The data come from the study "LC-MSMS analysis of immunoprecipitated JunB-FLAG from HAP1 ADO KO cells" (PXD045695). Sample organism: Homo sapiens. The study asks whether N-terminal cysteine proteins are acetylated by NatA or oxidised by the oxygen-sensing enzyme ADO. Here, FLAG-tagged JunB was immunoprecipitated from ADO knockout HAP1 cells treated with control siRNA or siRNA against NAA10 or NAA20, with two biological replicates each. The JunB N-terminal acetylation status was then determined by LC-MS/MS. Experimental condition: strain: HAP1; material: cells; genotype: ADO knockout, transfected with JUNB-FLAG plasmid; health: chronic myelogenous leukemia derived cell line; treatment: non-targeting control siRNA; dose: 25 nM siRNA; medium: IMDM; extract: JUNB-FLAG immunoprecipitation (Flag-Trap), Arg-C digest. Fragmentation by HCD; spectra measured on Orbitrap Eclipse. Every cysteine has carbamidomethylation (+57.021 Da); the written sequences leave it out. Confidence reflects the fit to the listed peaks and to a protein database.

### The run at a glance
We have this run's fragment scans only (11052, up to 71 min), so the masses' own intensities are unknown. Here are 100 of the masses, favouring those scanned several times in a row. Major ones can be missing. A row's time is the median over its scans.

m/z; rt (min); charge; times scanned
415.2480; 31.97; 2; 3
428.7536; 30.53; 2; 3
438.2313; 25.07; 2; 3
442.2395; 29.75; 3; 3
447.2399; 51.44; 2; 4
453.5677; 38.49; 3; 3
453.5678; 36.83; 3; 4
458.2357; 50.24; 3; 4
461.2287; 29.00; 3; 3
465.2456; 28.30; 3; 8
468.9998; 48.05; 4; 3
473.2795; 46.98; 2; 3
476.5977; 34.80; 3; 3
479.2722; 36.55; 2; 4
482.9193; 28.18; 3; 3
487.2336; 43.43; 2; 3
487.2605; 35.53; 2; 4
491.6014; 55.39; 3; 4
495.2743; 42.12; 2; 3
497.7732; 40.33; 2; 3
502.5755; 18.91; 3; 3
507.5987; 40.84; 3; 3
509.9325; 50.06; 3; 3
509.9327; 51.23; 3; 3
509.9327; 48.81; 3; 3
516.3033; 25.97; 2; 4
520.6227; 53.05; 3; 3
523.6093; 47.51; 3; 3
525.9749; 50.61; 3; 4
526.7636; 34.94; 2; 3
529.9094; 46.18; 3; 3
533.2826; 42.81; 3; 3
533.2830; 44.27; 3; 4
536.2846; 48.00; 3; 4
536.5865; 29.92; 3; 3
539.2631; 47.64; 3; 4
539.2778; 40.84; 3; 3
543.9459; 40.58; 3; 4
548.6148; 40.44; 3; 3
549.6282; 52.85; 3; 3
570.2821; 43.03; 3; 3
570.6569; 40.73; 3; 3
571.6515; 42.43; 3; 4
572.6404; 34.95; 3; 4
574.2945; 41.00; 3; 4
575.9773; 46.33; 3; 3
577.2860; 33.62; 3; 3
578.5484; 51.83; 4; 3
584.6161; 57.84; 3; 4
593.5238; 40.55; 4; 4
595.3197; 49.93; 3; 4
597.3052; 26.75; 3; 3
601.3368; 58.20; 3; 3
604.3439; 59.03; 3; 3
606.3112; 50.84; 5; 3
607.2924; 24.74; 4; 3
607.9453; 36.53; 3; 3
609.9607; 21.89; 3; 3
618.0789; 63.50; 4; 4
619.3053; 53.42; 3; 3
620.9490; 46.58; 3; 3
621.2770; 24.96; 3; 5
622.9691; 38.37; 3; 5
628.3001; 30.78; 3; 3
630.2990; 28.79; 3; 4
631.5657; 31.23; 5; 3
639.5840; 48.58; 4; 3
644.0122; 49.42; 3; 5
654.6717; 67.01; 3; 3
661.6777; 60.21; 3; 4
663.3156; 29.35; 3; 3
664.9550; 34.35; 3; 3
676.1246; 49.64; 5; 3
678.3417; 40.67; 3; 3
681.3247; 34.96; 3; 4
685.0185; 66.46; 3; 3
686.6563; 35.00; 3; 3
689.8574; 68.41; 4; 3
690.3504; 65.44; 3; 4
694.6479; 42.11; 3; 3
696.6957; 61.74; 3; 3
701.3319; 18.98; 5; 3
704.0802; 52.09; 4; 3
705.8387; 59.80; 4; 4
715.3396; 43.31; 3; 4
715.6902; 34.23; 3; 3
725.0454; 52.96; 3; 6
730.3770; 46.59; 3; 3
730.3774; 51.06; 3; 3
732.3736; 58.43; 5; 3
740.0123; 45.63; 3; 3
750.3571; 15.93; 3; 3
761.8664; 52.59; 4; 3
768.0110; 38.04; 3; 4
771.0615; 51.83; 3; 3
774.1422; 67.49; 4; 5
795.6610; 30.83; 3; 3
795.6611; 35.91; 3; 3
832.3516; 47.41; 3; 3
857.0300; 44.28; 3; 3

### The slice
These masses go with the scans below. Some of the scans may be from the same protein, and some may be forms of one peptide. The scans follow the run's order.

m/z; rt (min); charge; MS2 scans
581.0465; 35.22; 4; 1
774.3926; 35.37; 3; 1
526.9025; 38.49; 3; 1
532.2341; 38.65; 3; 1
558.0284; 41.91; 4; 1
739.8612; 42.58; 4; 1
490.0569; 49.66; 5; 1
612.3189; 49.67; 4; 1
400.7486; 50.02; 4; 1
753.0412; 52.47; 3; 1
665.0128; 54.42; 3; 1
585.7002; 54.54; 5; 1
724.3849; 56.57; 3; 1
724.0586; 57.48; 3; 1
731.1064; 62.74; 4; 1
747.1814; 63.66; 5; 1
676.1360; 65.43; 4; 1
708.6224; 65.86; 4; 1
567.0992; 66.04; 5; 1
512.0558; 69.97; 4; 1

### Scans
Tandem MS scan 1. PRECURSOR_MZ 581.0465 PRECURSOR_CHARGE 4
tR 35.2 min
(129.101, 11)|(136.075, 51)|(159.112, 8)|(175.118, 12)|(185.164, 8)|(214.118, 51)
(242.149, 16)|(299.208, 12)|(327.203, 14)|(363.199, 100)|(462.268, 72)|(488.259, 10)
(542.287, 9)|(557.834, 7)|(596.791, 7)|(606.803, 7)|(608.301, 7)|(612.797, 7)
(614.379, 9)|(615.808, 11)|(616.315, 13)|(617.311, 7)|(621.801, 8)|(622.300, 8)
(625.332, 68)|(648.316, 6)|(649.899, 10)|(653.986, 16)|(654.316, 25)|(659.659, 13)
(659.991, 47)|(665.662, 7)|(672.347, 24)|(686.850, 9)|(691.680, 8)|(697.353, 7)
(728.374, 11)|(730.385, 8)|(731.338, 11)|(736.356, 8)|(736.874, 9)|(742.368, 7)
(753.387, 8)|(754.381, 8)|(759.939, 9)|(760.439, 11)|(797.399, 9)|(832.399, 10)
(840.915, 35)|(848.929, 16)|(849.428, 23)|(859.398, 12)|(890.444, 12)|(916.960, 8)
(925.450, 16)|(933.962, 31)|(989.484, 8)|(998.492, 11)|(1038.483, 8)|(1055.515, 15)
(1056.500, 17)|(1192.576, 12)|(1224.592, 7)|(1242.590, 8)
Annotation:
m/z 363.199: y3
m/z 462.268: y4
m/z 625.332: y5
m/z 214.118: b3
m/z 136.075: imm. Y
m/z 840.915: y15^2
m/z 933.962: y17^2
m/z 849.428: b17^2 iso1
m/z 848.929: b17^2
m/z 242.149: internal IQ
m/z 925.450: y17-17^2
m/z 1055.515: y10
m/z 327.203: b4
m/z 1192.576: y11
m/z 175.118: y1
m/z 299.208: a4
m/z 890.444: y16^2
m/z 998.492: y9
m/z 832.399: y15-17^2
m/z 797.399: y14^2
m/z 542.287: b6
m/z 989.484: y18-17^2
m/z 753.387: y6
m/z 1038.483: y10-17
m/z 736.356: y6-17
m/z 596.791: y11^2
m/z 665.662: y18^3
m/z 608.301: y5-17
m/z 697.353: b14-17^2
Match: GGVIQSVSSWKHGSGTQYVSTR (near certain)

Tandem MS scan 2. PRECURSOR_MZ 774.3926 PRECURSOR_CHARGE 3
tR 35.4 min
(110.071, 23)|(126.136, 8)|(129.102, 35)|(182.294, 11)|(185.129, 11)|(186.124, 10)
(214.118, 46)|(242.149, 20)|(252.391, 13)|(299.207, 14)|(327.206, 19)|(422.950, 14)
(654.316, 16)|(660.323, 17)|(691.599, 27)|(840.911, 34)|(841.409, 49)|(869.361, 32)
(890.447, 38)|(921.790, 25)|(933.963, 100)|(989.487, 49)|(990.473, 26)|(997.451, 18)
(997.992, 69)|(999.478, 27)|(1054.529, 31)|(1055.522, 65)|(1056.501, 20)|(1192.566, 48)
Same neutral mass as scan 1, in a different charge state and at about the same time. Recurring here: scan 1's b3, b4, y10, y11, y15^2, y16^2 and y17^2.
Annotation:
m/z 933.963: y17^2
m/z 997.992: y18^2
m/z 1055.522: y10
m/z 989.487: y18-17^2
m/z 841.409: y15^2 iso1
m/z 1192.566: y11
m/z 214.118: b3
m/z 890.447: y16^2
m/z 840.911: y15^2
m/z 1054.529: y19^2
m/z 110.071: imm. H
m/z 242.149: internal IQ
m/z 327.206: b4
m/z 299.207: a4
m/z 186.124: a3
Match: GGVIQSVSSWKHGSGTQYVSTR (very likely)

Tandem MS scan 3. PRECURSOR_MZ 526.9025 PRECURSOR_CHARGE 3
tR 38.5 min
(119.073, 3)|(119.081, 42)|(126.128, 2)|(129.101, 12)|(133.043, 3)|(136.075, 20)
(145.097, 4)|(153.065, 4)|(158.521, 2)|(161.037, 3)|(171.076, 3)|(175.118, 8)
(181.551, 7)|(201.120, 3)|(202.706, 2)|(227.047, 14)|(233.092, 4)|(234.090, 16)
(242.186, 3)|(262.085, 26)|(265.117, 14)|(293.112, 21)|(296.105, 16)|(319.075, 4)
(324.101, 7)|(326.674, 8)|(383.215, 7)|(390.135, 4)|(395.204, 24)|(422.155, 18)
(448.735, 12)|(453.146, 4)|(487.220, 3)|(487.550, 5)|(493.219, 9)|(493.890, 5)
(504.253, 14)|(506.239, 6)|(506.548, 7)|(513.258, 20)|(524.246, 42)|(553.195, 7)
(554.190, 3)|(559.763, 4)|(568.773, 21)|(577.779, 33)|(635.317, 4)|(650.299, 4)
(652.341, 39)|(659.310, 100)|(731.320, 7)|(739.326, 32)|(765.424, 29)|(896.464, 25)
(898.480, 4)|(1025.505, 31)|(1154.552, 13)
Annotation:
m/z 659.310: y10^2
m/z 524.246: y4
m/z 652.341: y5
m/z 577.779: y9^2
m/z 739.326: y11^2
m/z 1025.505: y8
m/z 765.424: y6
m/z 262.085: b2
m/z 896.464: y7
m/z 395.204: y3
m/z 568.773: y9-18^2
m/z 293.112: internal YE
m/z 513.258: y8^2
m/z 136.075: imm. Y
m/z 422.155: internal YEE
m/z 296.105: internal CY-28
m/z 234.090: a2
m/z 265.117: internal YE-28
m/z 504.253: y8-18^2
m/z 1154.552: y9
m/z 448.735: y7^2
m/z 493.219: y11^3
m/z 326.674: y5^2
m/z 175.118: y1
m/z 324.101: internal CY
m/z 553.195: internal YEEM
m/z 383.215: y6^2
m/z 506.239: y4-18
m/z 453.146: internal CYE
m/z 390.135: internal EEM
m/z 650.299: y10-18^2
m/z 635.317: y5-17
m/z 554.190: b4
m/z 242.186: internal LK
m/z 133.043: imm. C(cam)
Match: TCYEEMLKEGYR (near certain)

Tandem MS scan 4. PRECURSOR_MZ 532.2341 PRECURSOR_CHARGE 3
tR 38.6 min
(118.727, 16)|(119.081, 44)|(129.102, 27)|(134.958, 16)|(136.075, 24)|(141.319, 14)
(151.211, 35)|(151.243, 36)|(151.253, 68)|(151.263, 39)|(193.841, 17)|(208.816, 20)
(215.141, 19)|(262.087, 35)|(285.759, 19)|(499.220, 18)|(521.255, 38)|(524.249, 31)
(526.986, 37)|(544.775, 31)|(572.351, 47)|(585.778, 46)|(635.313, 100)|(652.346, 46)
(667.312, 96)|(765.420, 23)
Relative to scan 3, this peptide measures about 15.99 Da heavier. Recurring here: that scan's b2, y4, y5 and y6. Shifted by that mass, divided by the ion's charge: that scan's y8^2 to 521.255, y9^2 to 585.778, y10^2 to 667.312.
Annotation:
m/z 635.313: y5-17
m/z 667.312: y10^2
m/z 585.778: y9^2
m/z 652.346: y5
m/z 521.255: y8^2
m/z 262.087: b2
m/z 524.249: y4
m/z 136.075: imm. Y
m/z 765.420: y6
Match: TCYEEM[Oxidation]LKEGYR (near certain)

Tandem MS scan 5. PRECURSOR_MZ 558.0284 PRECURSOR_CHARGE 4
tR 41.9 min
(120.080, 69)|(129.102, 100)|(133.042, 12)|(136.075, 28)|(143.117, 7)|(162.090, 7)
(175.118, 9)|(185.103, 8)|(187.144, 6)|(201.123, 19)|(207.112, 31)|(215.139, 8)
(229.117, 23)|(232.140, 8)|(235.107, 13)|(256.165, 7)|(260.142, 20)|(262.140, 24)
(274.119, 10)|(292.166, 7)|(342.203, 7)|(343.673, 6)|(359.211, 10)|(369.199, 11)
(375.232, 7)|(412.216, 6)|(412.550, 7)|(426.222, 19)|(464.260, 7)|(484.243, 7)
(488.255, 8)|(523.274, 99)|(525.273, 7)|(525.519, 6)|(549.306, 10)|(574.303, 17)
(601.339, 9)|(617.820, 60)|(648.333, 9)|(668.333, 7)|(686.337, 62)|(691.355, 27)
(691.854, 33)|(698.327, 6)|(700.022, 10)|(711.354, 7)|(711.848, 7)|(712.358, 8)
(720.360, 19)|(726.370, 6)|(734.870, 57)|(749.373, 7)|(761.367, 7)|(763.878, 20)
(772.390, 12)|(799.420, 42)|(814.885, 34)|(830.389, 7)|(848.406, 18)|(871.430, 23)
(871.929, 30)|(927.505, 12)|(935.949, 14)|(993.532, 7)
Annotation:
m/z 523.274: y5
m/z 120.080: imm. F
m/z 686.337: y6
m/z 617.820: y11^2
m/z 734.870: y13^2
m/z 799.420: y7
m/z 814.885: y14^2
m/z 691.854: y12^2 iso1
m/z 207.112: internal SF-28
m/z 871.929: y15^2 iso1
m/z 136.075: imm. Y
m/z 691.355: y12^2
m/z 262.140: y5^2
m/z 229.117: internal VE
m/z 871.430: y15^2
m/z 260.142: b2
m/z 763.878: b13-17^2
m/z 201.123: internal VE-28
m/z 426.222: y4
m/z 848.406: b7
m/z 574.303: y10^2
m/z 935.949: y16^2
m/z 235.107: internal SF
m/z 772.390: b13^2
m/z 927.505: y8
m/z 133.042: imm. C(cam)
m/z 369.199: y3
m/z 700.022: y18^3
m/z 274.119: internal LC
m/z 359.211: b3
m/z 175.118: y1
m/z 601.339: b5
m/z 488.255: b4
m/z 185.103: y3^2
m/z 232.140: y2
m/z 464.260: y8^2
m/z 830.389: b7-18
m/z 412.550: y11^3 iso1
m/z 342.203: internal VEL
m/z 292.166: b5-18^2
m/z 761.367: b6
m/z 343.673: y6^2
m/z 412.216: y11^3
Match: MKVELCSFSGYKIYPGHGR (near certain)

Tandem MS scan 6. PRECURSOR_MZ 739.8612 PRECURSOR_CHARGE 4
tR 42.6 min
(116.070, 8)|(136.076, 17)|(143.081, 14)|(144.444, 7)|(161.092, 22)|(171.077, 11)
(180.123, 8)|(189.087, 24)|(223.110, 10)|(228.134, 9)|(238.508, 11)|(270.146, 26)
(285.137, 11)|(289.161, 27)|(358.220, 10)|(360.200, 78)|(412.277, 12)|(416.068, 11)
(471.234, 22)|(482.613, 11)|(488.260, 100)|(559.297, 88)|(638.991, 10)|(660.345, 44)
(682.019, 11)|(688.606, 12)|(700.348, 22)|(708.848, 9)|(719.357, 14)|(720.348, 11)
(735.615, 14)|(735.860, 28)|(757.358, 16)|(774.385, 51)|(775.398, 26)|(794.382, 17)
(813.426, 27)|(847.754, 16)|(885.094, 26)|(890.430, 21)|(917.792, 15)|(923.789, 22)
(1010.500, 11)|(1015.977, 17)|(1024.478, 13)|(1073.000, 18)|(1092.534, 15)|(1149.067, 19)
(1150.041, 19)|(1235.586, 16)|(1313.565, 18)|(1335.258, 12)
Annotation:
m/z 488.260: y5
m/z 559.297: y6
m/z 360.200: y4
m/z 774.385: y8
m/z 660.345: y7
m/z 735.860: prec-17^4 iso1
m/z 813.426: b7
m/z 289.161: y3
m/z 270.146: b3-18
m/z 189.087: b2
m/z 700.348: b6
m/z 161.092: a2
m/z 471.234: y5-17
m/z 890.430: y23^3
m/z 1149.067: b19^2
m/z 1313.565: y12
m/z 1015.977: y18^2
m/z 136.076: imm. Y
m/z 757.358: y8-17
m/z 847.754: y22^3
m/z 735.615: prec-17^4
m/z 1024.478: y10
m/z 1010.500: b17^2
m/z 285.137: internal FH
m/z 171.077: b2-18
m/z 228.134: internal VQ
Match: STVQFHILGMKCKICESYNTAQAGGR (near certain)

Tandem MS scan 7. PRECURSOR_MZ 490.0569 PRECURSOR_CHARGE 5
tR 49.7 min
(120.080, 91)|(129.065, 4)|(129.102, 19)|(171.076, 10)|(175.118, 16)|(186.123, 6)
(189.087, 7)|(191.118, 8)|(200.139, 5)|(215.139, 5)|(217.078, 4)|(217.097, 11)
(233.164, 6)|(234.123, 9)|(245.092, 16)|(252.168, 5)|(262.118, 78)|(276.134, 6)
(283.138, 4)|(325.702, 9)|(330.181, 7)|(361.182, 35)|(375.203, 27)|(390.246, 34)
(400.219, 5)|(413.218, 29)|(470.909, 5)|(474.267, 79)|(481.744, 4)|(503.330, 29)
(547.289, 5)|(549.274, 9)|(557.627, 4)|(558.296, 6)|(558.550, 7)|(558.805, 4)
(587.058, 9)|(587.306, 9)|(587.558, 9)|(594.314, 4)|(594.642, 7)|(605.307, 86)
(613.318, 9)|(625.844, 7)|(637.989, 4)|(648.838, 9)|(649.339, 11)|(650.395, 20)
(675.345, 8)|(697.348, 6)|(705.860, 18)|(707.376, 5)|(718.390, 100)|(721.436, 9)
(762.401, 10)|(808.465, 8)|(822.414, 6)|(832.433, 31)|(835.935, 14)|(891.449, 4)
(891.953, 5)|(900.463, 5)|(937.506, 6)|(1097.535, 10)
Annotation:
m/z 120.080: imm. F
m/z 390.246: y3
m/z 503.330: y4
m/z 650.395: y5
m/z 705.860: y12^2
m/z 175.118: y1
m/z 835.935: y14^2
m/z 649.339: y16^3
m/z 762.401: y13^2
m/z 1097.535: y9
m/z 549.274: y9^2
m/z 648.838: y11^2
m/z 613.318: y10^2
m/z 325.702: y5^2
m/z 721.436: y6
m/z 808.465: y7
m/z 189.087: a2
m/z 697.348: y12-17^2
m/z 937.506: y8
m/z 252.168: y4^2
m/z 891.953: y15-17^2 iso1
m/z 470.909: y12^3
m/z 400.219: internal DGKV
m/z 557.627: y14^3
m/z 891.449: y15-17^2
m/z 217.078: b2
Match: TDGKVFQFLNAKCESAFLSKR (near certain)
Probable second peptide in the scan: FNLMLGER, 2+, precursor 490.26. Ions: b2 262.118, y3 361.182, b3 375.203, y4 474.267, y5 605.307, y6 718.390, y7 832.433

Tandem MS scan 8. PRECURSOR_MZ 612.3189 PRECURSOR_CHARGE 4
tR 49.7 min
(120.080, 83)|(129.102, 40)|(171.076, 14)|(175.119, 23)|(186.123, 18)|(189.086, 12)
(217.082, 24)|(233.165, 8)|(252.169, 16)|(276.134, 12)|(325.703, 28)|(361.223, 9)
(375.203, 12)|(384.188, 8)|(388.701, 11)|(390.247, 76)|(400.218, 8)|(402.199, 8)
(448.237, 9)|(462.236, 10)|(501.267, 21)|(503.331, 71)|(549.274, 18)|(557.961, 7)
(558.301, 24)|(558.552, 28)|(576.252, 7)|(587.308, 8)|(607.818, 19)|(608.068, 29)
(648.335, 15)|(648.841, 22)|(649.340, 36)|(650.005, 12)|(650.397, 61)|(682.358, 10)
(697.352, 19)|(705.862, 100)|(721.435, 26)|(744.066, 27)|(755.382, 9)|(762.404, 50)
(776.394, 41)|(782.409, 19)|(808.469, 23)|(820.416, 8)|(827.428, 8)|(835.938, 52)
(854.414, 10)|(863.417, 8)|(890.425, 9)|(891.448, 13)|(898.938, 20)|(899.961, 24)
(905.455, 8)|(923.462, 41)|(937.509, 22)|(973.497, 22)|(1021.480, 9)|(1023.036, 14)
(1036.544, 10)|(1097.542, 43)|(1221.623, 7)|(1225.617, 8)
The same neutral mass as scan 7, at another charge and at about the same time. The peaks in common include scan 7's y8, y9, y9^2, y11^2, y12^2, y13^2, y14^2 and y16^3.
Annotation:
m/z 705.862: y12^2
m/z 120.080: imm. F
m/z 390.247: y3
m/z 503.331: y4
m/z 650.397: y5
m/z 835.938: y14^2
m/z 762.404: y13^2
m/z 1097.542: y9
m/z 776.394: b7
m/z 923.462: b8
m/z 649.340: y16^3
m/z 608.068: prec-17^4
m/z 325.703: y5^2
m/z 558.552: y19^4 iso1
m/z 744.066: y19^3
m/z 721.435: y6
m/z 558.301: y19^4
m/z 217.082: b2
m/z 899.961: y15^2
m/z 175.119: y1
m/z 808.469: y7
m/z 648.841: y11^2
m/z 973.497: y16^2
m/z 937.509: y8
m/z 501.267: b5
m/z 898.938: b16^2
m/z 697.352: y12-17^2
m/z 607.818: prec-18^4
m/z 782.409: y20^3
m/z 186.123: internal GK
m/z 549.274: y9^2
m/z 252.169: y4^2
m/z 648.335: b6
m/z 1023.036: y17^2
m/z 891.448: y15-17^2
m/z 375.203: internal VFQ
m/z 189.086: a2
m/z 276.134: internal FQ
m/z 388.701: b7^2
m/z 462.236: b8^2
m/z 854.414: b15-18^2
m/z 682.358: y17^3
m/z 1036.544: b9
m/z 361.223: y6^2
m/z 755.382: b13^2
m/z 890.425: b16-17^2
m/z 905.455: b8-18
m/z 863.417: b15^2
m/z 402.199: b4
m/z 827.428: y14-17^2
m/z 384.188: b4-18
m/z 400.218: internal DGKV
m/z 1221.623: b11
Match: TDGKVFQFLNAKCESAFLSKR (near certain)

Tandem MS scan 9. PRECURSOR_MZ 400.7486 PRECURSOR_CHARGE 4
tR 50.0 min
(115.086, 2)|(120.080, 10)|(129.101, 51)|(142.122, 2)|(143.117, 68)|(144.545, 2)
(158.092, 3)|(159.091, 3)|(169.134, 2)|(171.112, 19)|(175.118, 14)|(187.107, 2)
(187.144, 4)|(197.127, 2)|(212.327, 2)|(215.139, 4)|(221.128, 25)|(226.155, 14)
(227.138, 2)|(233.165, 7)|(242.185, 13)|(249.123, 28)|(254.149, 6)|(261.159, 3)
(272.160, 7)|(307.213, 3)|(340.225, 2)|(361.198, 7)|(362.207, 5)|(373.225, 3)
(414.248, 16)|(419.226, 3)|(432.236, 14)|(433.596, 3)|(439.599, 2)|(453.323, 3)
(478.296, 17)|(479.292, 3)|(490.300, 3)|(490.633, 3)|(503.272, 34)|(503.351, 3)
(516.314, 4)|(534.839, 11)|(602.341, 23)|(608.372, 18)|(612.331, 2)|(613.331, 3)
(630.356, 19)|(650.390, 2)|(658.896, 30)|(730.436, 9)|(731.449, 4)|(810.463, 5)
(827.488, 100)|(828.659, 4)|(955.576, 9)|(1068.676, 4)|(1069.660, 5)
Annotation:
m/z 827.488: y7
m/z 143.117: a2
m/z 503.272: y4
m/z 658.896: y11^2
m/z 249.123: internal TF
m/z 221.128: internal TF-28
m/z 602.341: y5
m/z 171.112: b2
m/z 608.372: y10^2
m/z 478.296: y8^2
m/z 414.248: y7^2
m/z 432.236: y3
m/z 175.118: y1
m/z 226.155: internal KP
m/z 242.185: internal LK
m/z 534.839: y9^2
m/z 120.080: imm. F
m/z 955.576: y8
m/z 730.436: y6
m/z 272.160: internal GLT
m/z 361.198: y2
m/z 233.165: internal FL-28
m/z 254.149: internal GLT-18
m/z 810.463: y7-17
m/z 362.207: internal LTF
m/z 1068.676: y9
m/z 215.139: internal LT
m/z 187.144: internal LT-28
m/z 419.226: internal GLTF
m/z 490.300: internal TFLK
m/z 261.159: internal FL
m/z 159.091: imm. W
m/z 158.092: y1-17
m/z 439.599: y11^3
m/z 197.127: internal LT-18
Match: LGLTFLKPKVAAWR (near certain)

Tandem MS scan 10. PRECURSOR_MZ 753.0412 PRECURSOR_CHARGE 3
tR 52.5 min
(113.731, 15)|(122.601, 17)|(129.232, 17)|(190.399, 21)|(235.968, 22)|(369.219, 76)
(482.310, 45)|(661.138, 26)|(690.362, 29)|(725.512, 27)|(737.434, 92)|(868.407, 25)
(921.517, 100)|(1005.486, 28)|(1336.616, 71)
Annotation:
m/z 921.517: y9
m/z 737.434: y7
m/z 369.219: y7^2
m/z 1336.616: b12
m/z 482.310: y4
m/z 690.362: b6
m/z 1005.486: b9
Match: TGRDLFSLDSEDPSPASPPLR (very likely)

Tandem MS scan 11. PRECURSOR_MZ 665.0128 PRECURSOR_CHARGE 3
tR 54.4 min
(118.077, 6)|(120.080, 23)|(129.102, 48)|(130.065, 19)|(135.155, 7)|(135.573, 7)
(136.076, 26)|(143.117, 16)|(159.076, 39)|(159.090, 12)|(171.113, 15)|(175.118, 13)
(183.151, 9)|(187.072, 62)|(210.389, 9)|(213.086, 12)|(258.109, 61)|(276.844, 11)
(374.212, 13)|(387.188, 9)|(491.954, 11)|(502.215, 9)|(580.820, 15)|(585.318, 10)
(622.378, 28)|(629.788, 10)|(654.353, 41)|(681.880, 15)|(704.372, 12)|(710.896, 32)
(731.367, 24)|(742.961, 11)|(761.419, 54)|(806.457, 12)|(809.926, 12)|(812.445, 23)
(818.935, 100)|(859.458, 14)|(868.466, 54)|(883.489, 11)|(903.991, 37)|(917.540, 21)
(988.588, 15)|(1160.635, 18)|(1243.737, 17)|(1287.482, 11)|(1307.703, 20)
Annotation:
m/z 818.935: y14^2
m/z 187.072: b2
m/z 258.109: b3
m/z 868.466: y15^2
m/z 761.419: y13^2
m/z 654.353: y11^2
m/z 159.076: a2
m/z 903.991: y16^2
m/z 710.896: y12^2
m/z 120.080: imm. F
m/z 1307.703: y11
m/z 1160.635: y10
m/z 143.117: internal AV-28
m/z 580.820: y10^2
m/z 988.588: y8
m/z 171.113: internal AV
m/z 859.458: y15-18^2
m/z 175.118: y1
m/z 809.926: y14-18^2
m/z 387.188: internal AVDT
Match: DAAVDTLFGDLKEDKVTR (near certain)

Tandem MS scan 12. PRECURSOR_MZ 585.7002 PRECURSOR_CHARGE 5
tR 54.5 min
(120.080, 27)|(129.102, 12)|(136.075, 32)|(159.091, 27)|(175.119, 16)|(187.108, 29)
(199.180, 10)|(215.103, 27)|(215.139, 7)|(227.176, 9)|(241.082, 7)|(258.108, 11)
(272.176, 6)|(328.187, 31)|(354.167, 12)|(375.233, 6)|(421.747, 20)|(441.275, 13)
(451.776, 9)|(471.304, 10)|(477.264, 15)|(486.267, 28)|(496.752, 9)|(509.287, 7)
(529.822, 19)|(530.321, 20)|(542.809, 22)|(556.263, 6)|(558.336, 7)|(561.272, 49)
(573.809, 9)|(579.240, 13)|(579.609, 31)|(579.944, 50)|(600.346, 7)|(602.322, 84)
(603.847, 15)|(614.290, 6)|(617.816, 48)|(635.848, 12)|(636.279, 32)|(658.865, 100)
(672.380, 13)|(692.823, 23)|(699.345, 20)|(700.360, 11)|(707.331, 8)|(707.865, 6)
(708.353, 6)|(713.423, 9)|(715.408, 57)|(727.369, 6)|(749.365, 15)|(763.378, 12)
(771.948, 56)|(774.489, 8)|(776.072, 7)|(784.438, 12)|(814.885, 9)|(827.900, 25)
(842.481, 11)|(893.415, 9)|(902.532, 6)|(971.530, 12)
Annotation:
m/z 561.272: b10^2
m/z 617.816: b11^2
m/z 136.075: imm. Y
m/z 486.267: y9^2
m/z 159.091: imm. W
m/z 827.900: b14^2
m/z 542.809: y10^2
m/z 699.345: b12^2
m/z 421.747: y8^2
m/z 175.119: y1
m/z 477.264: y9-18^2
m/z 672.380: y6
m/z 635.848: y11^2
m/z 971.530: y9
m/z 763.378: b13^2
m/z 842.481: y8
m/z 471.304: y4
m/z 496.752: b9^2
m/z 558.336: y5
m/z 614.290: b15^3
Match: RPESSAHVQELYQEWLEGINSPKAR (near certain)

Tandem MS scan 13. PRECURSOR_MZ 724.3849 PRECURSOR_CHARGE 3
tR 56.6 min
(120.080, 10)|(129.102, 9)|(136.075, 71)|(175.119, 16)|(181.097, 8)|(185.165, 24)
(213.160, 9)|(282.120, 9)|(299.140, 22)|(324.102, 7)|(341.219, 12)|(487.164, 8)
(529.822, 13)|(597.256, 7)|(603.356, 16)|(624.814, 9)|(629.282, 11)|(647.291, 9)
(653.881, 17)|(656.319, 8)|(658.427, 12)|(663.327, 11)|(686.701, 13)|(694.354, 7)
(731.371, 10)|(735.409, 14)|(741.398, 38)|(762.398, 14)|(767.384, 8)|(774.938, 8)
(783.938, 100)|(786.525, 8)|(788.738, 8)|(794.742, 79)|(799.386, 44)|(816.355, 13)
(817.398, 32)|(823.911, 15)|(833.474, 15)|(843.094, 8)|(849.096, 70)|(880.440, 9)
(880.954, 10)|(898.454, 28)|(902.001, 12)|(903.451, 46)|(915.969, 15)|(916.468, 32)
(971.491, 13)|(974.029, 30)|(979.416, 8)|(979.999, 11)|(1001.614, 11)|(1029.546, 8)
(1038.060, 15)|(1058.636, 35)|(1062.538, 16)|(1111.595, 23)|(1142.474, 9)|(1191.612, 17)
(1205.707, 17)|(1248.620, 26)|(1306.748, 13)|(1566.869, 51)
Annotation:
m/z 916.468: y16^2 iso1
m/z 1248.620: y10
m/z 185.165: a2
m/z 1062.538: y9
m/z 175.119: y1
m/z 915.969: y16^2
m/z 823.911: y14^2
m/z 762.398: y6
m/z 971.491: y17-17^2
m/z 341.219: b3
m/z 979.999: y17^2
m/z 663.327: y5
m/z 731.371: y12^2
m/z 624.814: y10^2
m/z 213.160: b2
m/z 1029.546: y18^2
Match: IVQALNANVWSNVVMKNDR (near certain)

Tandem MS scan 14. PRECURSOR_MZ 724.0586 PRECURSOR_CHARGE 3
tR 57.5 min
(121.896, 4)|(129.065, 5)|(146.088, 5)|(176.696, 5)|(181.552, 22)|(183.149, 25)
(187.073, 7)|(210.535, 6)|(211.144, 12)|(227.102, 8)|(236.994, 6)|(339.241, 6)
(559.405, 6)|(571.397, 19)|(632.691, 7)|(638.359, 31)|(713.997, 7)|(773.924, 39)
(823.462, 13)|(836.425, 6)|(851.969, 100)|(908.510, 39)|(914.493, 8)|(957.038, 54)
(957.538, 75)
Annotation:
m/z 851.969: y15^2
m/z 957.538: y17^2 iso1
m/z 957.038: y17^2
m/z 773.924: y13^2
m/z 908.510: y16^2
m/z 638.359: y17^3
m/z 183.149: internal PL-28
m/z 571.397: y5
m/z 823.462: y14^2
m/z 211.144: internal PL
m/z 227.102: internal EP
m/z 914.493: y8
m/z 187.073: internal GE
m/z 129.065: b2
Match: AGEPLGVTFRVENNDLVIAR (very likely)

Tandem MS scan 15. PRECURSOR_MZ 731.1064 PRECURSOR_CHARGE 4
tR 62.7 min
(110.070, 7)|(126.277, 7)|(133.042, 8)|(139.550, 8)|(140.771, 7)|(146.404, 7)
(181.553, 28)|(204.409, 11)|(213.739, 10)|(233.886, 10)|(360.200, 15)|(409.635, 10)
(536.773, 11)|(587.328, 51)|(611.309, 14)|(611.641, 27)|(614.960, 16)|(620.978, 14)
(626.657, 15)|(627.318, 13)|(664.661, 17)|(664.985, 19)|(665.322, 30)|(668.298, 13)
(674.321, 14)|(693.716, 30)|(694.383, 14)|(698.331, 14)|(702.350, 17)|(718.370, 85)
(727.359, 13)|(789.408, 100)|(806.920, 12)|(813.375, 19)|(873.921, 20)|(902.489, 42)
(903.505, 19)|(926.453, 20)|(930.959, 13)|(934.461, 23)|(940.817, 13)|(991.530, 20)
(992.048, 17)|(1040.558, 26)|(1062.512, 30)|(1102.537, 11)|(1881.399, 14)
Annotation:
m/z 789.408: y7
m/z 718.370: y6
m/z 587.328: y5
m/z 902.489: y8
m/z 1062.512: y9
m/z 934.461: b8
m/z 873.921: b14^2
m/z 360.200: y3
m/z 1102.537: b18^2
m/z 133.042: imm. C(cam)
m/z 110.070: imm. H
Match: IGPKEDFFHCLKCNLCLAMNLQGR (very likely)

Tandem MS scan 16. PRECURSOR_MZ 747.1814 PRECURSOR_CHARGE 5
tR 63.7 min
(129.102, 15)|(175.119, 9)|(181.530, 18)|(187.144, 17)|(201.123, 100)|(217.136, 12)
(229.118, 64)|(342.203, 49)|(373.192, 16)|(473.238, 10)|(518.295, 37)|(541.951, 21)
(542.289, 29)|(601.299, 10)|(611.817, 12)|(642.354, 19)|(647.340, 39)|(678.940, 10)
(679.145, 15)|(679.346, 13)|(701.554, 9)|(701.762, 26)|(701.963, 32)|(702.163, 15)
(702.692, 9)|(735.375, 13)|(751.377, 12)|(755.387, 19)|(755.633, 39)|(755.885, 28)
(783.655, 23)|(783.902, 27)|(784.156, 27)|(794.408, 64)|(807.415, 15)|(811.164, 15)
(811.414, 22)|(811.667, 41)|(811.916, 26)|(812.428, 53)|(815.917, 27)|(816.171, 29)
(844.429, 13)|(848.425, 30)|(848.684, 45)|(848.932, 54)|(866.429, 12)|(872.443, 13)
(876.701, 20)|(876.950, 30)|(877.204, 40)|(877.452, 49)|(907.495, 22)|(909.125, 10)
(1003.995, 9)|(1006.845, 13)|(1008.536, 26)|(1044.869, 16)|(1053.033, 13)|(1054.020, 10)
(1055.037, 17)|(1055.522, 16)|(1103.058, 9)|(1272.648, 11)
Annotation:
m/z 201.123: a2
m/z 229.118: b2
m/z 794.408: y6
m/z 812.428: y13^2
m/z 342.203: b3
m/z 647.340: y5
m/z 518.295: y4
m/z 542.289: y13^3 iso1
m/z 755.885: b13-18^2
m/z 1008.536: y8
m/z 907.495: y7
m/z 541.951: y13^3
m/z 755.387: y12-17^2
m/z 642.354: y10^2
m/z 1055.037: b18^2
m/z 373.192: internal LMQ
m/z 679.145: y28^5 iso1
m/z 735.375: y18^3
m/z 872.443: y14-17^2
m/z 1053.033: y17^2
m/z 1006.845: y25^3
m/z 679.346: y28^5 iso2
m/z 473.238: b4
m/z 678.940: y28^5
m/z 601.299: b5
m/z 175.119: y1
Match: DILMQIGKQEDEKVVNMHPQDFKTLFETIER (near certain)

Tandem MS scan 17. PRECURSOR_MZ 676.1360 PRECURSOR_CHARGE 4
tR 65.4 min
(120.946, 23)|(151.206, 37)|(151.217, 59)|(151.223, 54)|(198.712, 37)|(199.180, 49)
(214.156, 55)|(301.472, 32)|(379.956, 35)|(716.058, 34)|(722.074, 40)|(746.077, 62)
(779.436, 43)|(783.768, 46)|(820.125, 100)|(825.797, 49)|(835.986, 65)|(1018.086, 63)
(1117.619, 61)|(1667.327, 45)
Annotation:
m/z 835.986: y16^2
m/z 1117.619: y21^2
m/z 199.180: a2
m/z 825.797: y23^3
m/z 779.436: y15^2
Match: ILQIAESYLIVSDKARDAAAVLVSR (toss-up)

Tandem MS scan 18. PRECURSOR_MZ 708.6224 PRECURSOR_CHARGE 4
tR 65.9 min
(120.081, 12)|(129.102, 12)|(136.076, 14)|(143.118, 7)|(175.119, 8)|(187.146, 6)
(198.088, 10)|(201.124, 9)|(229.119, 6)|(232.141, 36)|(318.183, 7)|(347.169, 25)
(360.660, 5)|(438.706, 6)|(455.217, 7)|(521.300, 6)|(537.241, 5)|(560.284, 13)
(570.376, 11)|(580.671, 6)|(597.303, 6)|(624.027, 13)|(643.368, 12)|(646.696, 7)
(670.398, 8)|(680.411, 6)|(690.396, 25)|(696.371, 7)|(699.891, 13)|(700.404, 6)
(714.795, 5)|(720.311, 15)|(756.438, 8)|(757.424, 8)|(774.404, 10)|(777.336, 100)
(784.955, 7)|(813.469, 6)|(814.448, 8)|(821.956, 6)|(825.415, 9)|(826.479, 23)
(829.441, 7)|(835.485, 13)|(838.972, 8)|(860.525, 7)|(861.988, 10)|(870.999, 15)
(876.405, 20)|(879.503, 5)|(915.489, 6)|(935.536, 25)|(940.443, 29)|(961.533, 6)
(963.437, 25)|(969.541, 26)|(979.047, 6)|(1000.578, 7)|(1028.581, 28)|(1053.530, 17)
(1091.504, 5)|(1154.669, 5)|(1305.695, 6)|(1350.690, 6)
Annotation:
m/z 777.336: y7
m/z 232.141: y2
m/z 1028.581: b10
m/z 969.541: b19-18^2
m/z 347.169: y3
m/z 963.437: y9
m/z 826.479: b16-18^2
m/z 876.405: y8
m/z 720.311: y6
m/z 870.999: b17^2
m/z 835.485: b16^2
m/z 560.284: y5
m/z 643.368: b12^2
m/z 861.988: b17-18^2
m/z 201.124: b2
m/z 670.398: b6
m/z 175.119: y1
m/z 756.438: b14^2
m/z 814.448: b8
m/z 757.424: b7
m/z 784.955: b15^2
m/z 1000.578: a10
m/z 438.706: y8^2
m/z 915.489: b9
m/z 1091.504: y10
m/z 537.241: y10-18^2
m/z 360.660: y6^2
Match: SLARELSGTIKEILGTAQSVGCNVDGR (near certain)

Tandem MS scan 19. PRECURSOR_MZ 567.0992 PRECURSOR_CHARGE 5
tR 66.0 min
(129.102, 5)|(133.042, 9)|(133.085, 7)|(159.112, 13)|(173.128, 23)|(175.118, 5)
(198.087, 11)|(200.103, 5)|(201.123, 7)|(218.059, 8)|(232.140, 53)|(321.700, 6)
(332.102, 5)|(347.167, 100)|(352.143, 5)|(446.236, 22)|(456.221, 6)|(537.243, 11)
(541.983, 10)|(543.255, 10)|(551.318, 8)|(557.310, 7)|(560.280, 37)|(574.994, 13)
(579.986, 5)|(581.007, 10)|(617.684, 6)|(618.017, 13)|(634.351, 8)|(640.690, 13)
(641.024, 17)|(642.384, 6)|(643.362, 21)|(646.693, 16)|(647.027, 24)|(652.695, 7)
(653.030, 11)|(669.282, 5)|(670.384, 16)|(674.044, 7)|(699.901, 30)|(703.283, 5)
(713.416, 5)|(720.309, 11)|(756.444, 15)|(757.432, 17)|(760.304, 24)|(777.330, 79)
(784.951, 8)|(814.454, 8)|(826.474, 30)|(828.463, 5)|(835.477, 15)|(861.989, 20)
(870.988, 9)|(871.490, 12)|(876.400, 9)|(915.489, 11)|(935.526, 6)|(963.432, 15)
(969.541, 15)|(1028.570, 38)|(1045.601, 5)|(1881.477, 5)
The same neutral mass as scan 18, in a different charge state and at about the same time. Recurring here: that scan's y1, y2, y3, y5, y6, y7, y8 and y9.
Annotation:
m/z 347.167: y3
m/z 777.330: y7
m/z 232.140: y2
m/z 1028.570: b10
m/z 560.280: y5
m/z 826.474: b16-18^2
m/z 699.901: b13^2
m/z 760.304: y7-17
m/z 173.128: a2
m/z 446.236: y4
m/z 643.362: b12^2
m/z 861.989: b17-18^2
m/z 670.384: b6
m/z 969.541: b19-18^2
m/z 835.477: b16^2
m/z 963.432: y9
m/z 756.444: b14^2
m/z 871.490: b17^2 iso1
m/z 537.243: y10-18^2
m/z 915.489: b9
m/z 653.030: b19^3 iso1
m/z 720.309: y6
m/z 543.255: y5-17
m/z 581.007: b17^3
m/z 133.042: imm. C(cam)
m/z 870.988: b17^2
m/z 876.400: y8
m/z 784.951: b15^2
m/z 634.351: b12-18^2
m/z 814.454: b8
m/z 218.059: internal GC
m/z 557.310: b5
m/z 652.695: b19^3
m/z 201.123: b2
m/z 703.283: y6-17
m/z 200.103: internal AQ
m/z 352.143: y6-17^2
m/z 332.102: internal GCN
m/z 175.118: y1
Match: SLARELSGTIKEILGTAQSVGCNVDGR (near certain)

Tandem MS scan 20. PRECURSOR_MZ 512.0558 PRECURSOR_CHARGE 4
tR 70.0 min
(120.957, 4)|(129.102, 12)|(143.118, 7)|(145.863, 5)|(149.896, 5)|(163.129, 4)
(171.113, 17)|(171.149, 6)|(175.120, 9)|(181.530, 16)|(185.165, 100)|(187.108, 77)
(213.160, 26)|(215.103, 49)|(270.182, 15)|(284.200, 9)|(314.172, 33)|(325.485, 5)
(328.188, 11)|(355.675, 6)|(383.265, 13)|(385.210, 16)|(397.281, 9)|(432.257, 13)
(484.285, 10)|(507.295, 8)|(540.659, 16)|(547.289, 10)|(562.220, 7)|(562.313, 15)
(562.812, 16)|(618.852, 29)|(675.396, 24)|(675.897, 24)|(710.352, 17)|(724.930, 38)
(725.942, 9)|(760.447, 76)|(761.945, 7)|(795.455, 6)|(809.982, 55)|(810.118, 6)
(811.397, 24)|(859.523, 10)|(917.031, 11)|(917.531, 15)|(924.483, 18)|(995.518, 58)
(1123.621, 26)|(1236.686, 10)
Annotation:
m/z 185.165: a2
m/z 187.108: internal VD-28
m/z 760.447: y13^2
m/z 995.518: y8
m/z 809.982: y14^2
m/z 215.103: internal VD
m/z 724.930: y12^2
m/z 314.172: internal VDV
m/z 618.852: y10^2
m/z 213.160: b2
m/z 1123.621: y9
m/z 675.897: y11^2 iso1
m/z 811.397: y6
m/z 675.396: y11^2
m/z 924.483: y7
m/z 710.352: y5
m/z 171.113: internal VA
m/z 562.812: y9^2 iso1
m/z 385.210: internal DVVA
m/z 562.313: y9^2
m/z 917.531: y16^2 iso1
m/z 270.182: internal VVA
m/z 432.257: y3
m/z 383.265: internal VAVI
m/z 917.031: y16^2
m/z 328.188: b3
m/z 1236.686: y10
m/z 547.289: y4
m/z 859.523: y15^2
m/z 397.281: internal AVIL
m/z 284.200: internal AVI
m/z 175.120: y1
m/z 507.295: y13^3
m/z 143.118: internal VA-28
m/z 355.675: y5^2
Match: LVDVVAVILKALTYDEKR (near certain)

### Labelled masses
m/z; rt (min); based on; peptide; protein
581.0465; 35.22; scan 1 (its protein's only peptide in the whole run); GGVIQSVSSWKHGSGTQYVSTR; ARK2N (rests on one peptide)
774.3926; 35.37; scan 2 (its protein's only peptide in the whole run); GGVIQSVSSWKHGSGTQYVSTR; ARK2N (rests on one peptide)
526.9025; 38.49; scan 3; TCYEEMLKEGYR; RCHY1
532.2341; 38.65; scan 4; TCYEEM[Oxidation]LKEGYR; RCHY1
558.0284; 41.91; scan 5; MKVELCSFSGYKIYPGHGR; RPL24
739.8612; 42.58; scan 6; STVQFHILGMKCKICESYNTAQAGGR; RCHY1
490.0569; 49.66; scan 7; TDGKVFQFLNAKCESAFLSKR; RPL24
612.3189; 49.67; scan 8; TDGKVFQFLNAKCESAFLSKR; RPL24
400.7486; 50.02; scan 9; LGLTFLKPKVAAWR; TBCD
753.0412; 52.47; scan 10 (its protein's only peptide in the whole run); TGRDLFSLDSEDPSPASPPLR; PAGR1 (rests on one peptide)
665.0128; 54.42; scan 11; DAAVDTLFGDLKEDKVTR; NARF
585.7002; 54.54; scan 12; RPESSAHVQELYQEWLEGINSPKAR; NARF
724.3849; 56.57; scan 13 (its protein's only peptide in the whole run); IVQALNANVWSNVVMKNDR; AAGAB (rests on one peptide)
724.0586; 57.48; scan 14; AGEPLGVTFRVENNDLVIAR; PALS2
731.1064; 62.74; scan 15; IGPKEDFFHCLKCNLCLAMNLQGR; RCHY1
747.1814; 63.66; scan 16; DILMQIGKQEDEKVVNMHPQDFKTLFETIER; TFB2M
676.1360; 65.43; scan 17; ILQIAESYLIVSDKARDAAAVLVSR (uncertain); TBCD, if the peptide is right
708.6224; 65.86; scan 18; SLARELSGTIKEILGTAQSVGCNVDGR; RPL12
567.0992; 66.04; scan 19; SLARELSGTIKEILGTAQSVGCNVDGR; RPL12
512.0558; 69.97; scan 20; LVDVVAVILKALTYDEKR; TBCD

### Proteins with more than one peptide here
- Scans 3, 4, 6 and 15: 3 peptides of RING finger and CHY zinc finger domain-containing protein 1 (RCHY1, Q96PM5). These scans cover residues 110-133, 171-182 and 229-254 of its 261 residues.
- Scans 5, 7 and 8: 2 peptides of Large ribosomal subunit protein eL24 (RPL24, P83731). These scans cover residues 1-19 and 24-44 of its 157 residues.
- Scans 9 and 20: 2 peptides of Tubulin-specific chaperone D (TBCD, Q9BTW9). These scans cover residues 304-317 and 437-454 of its 1192 residues. Scan 17 may belong here too.
- Scans 11 and 12: 2 peptides of Nuclear prelamin A recognition factor (NARF, Q9UHQ1). These scans cover residues 272-289 and 411-435 of its 456 residues.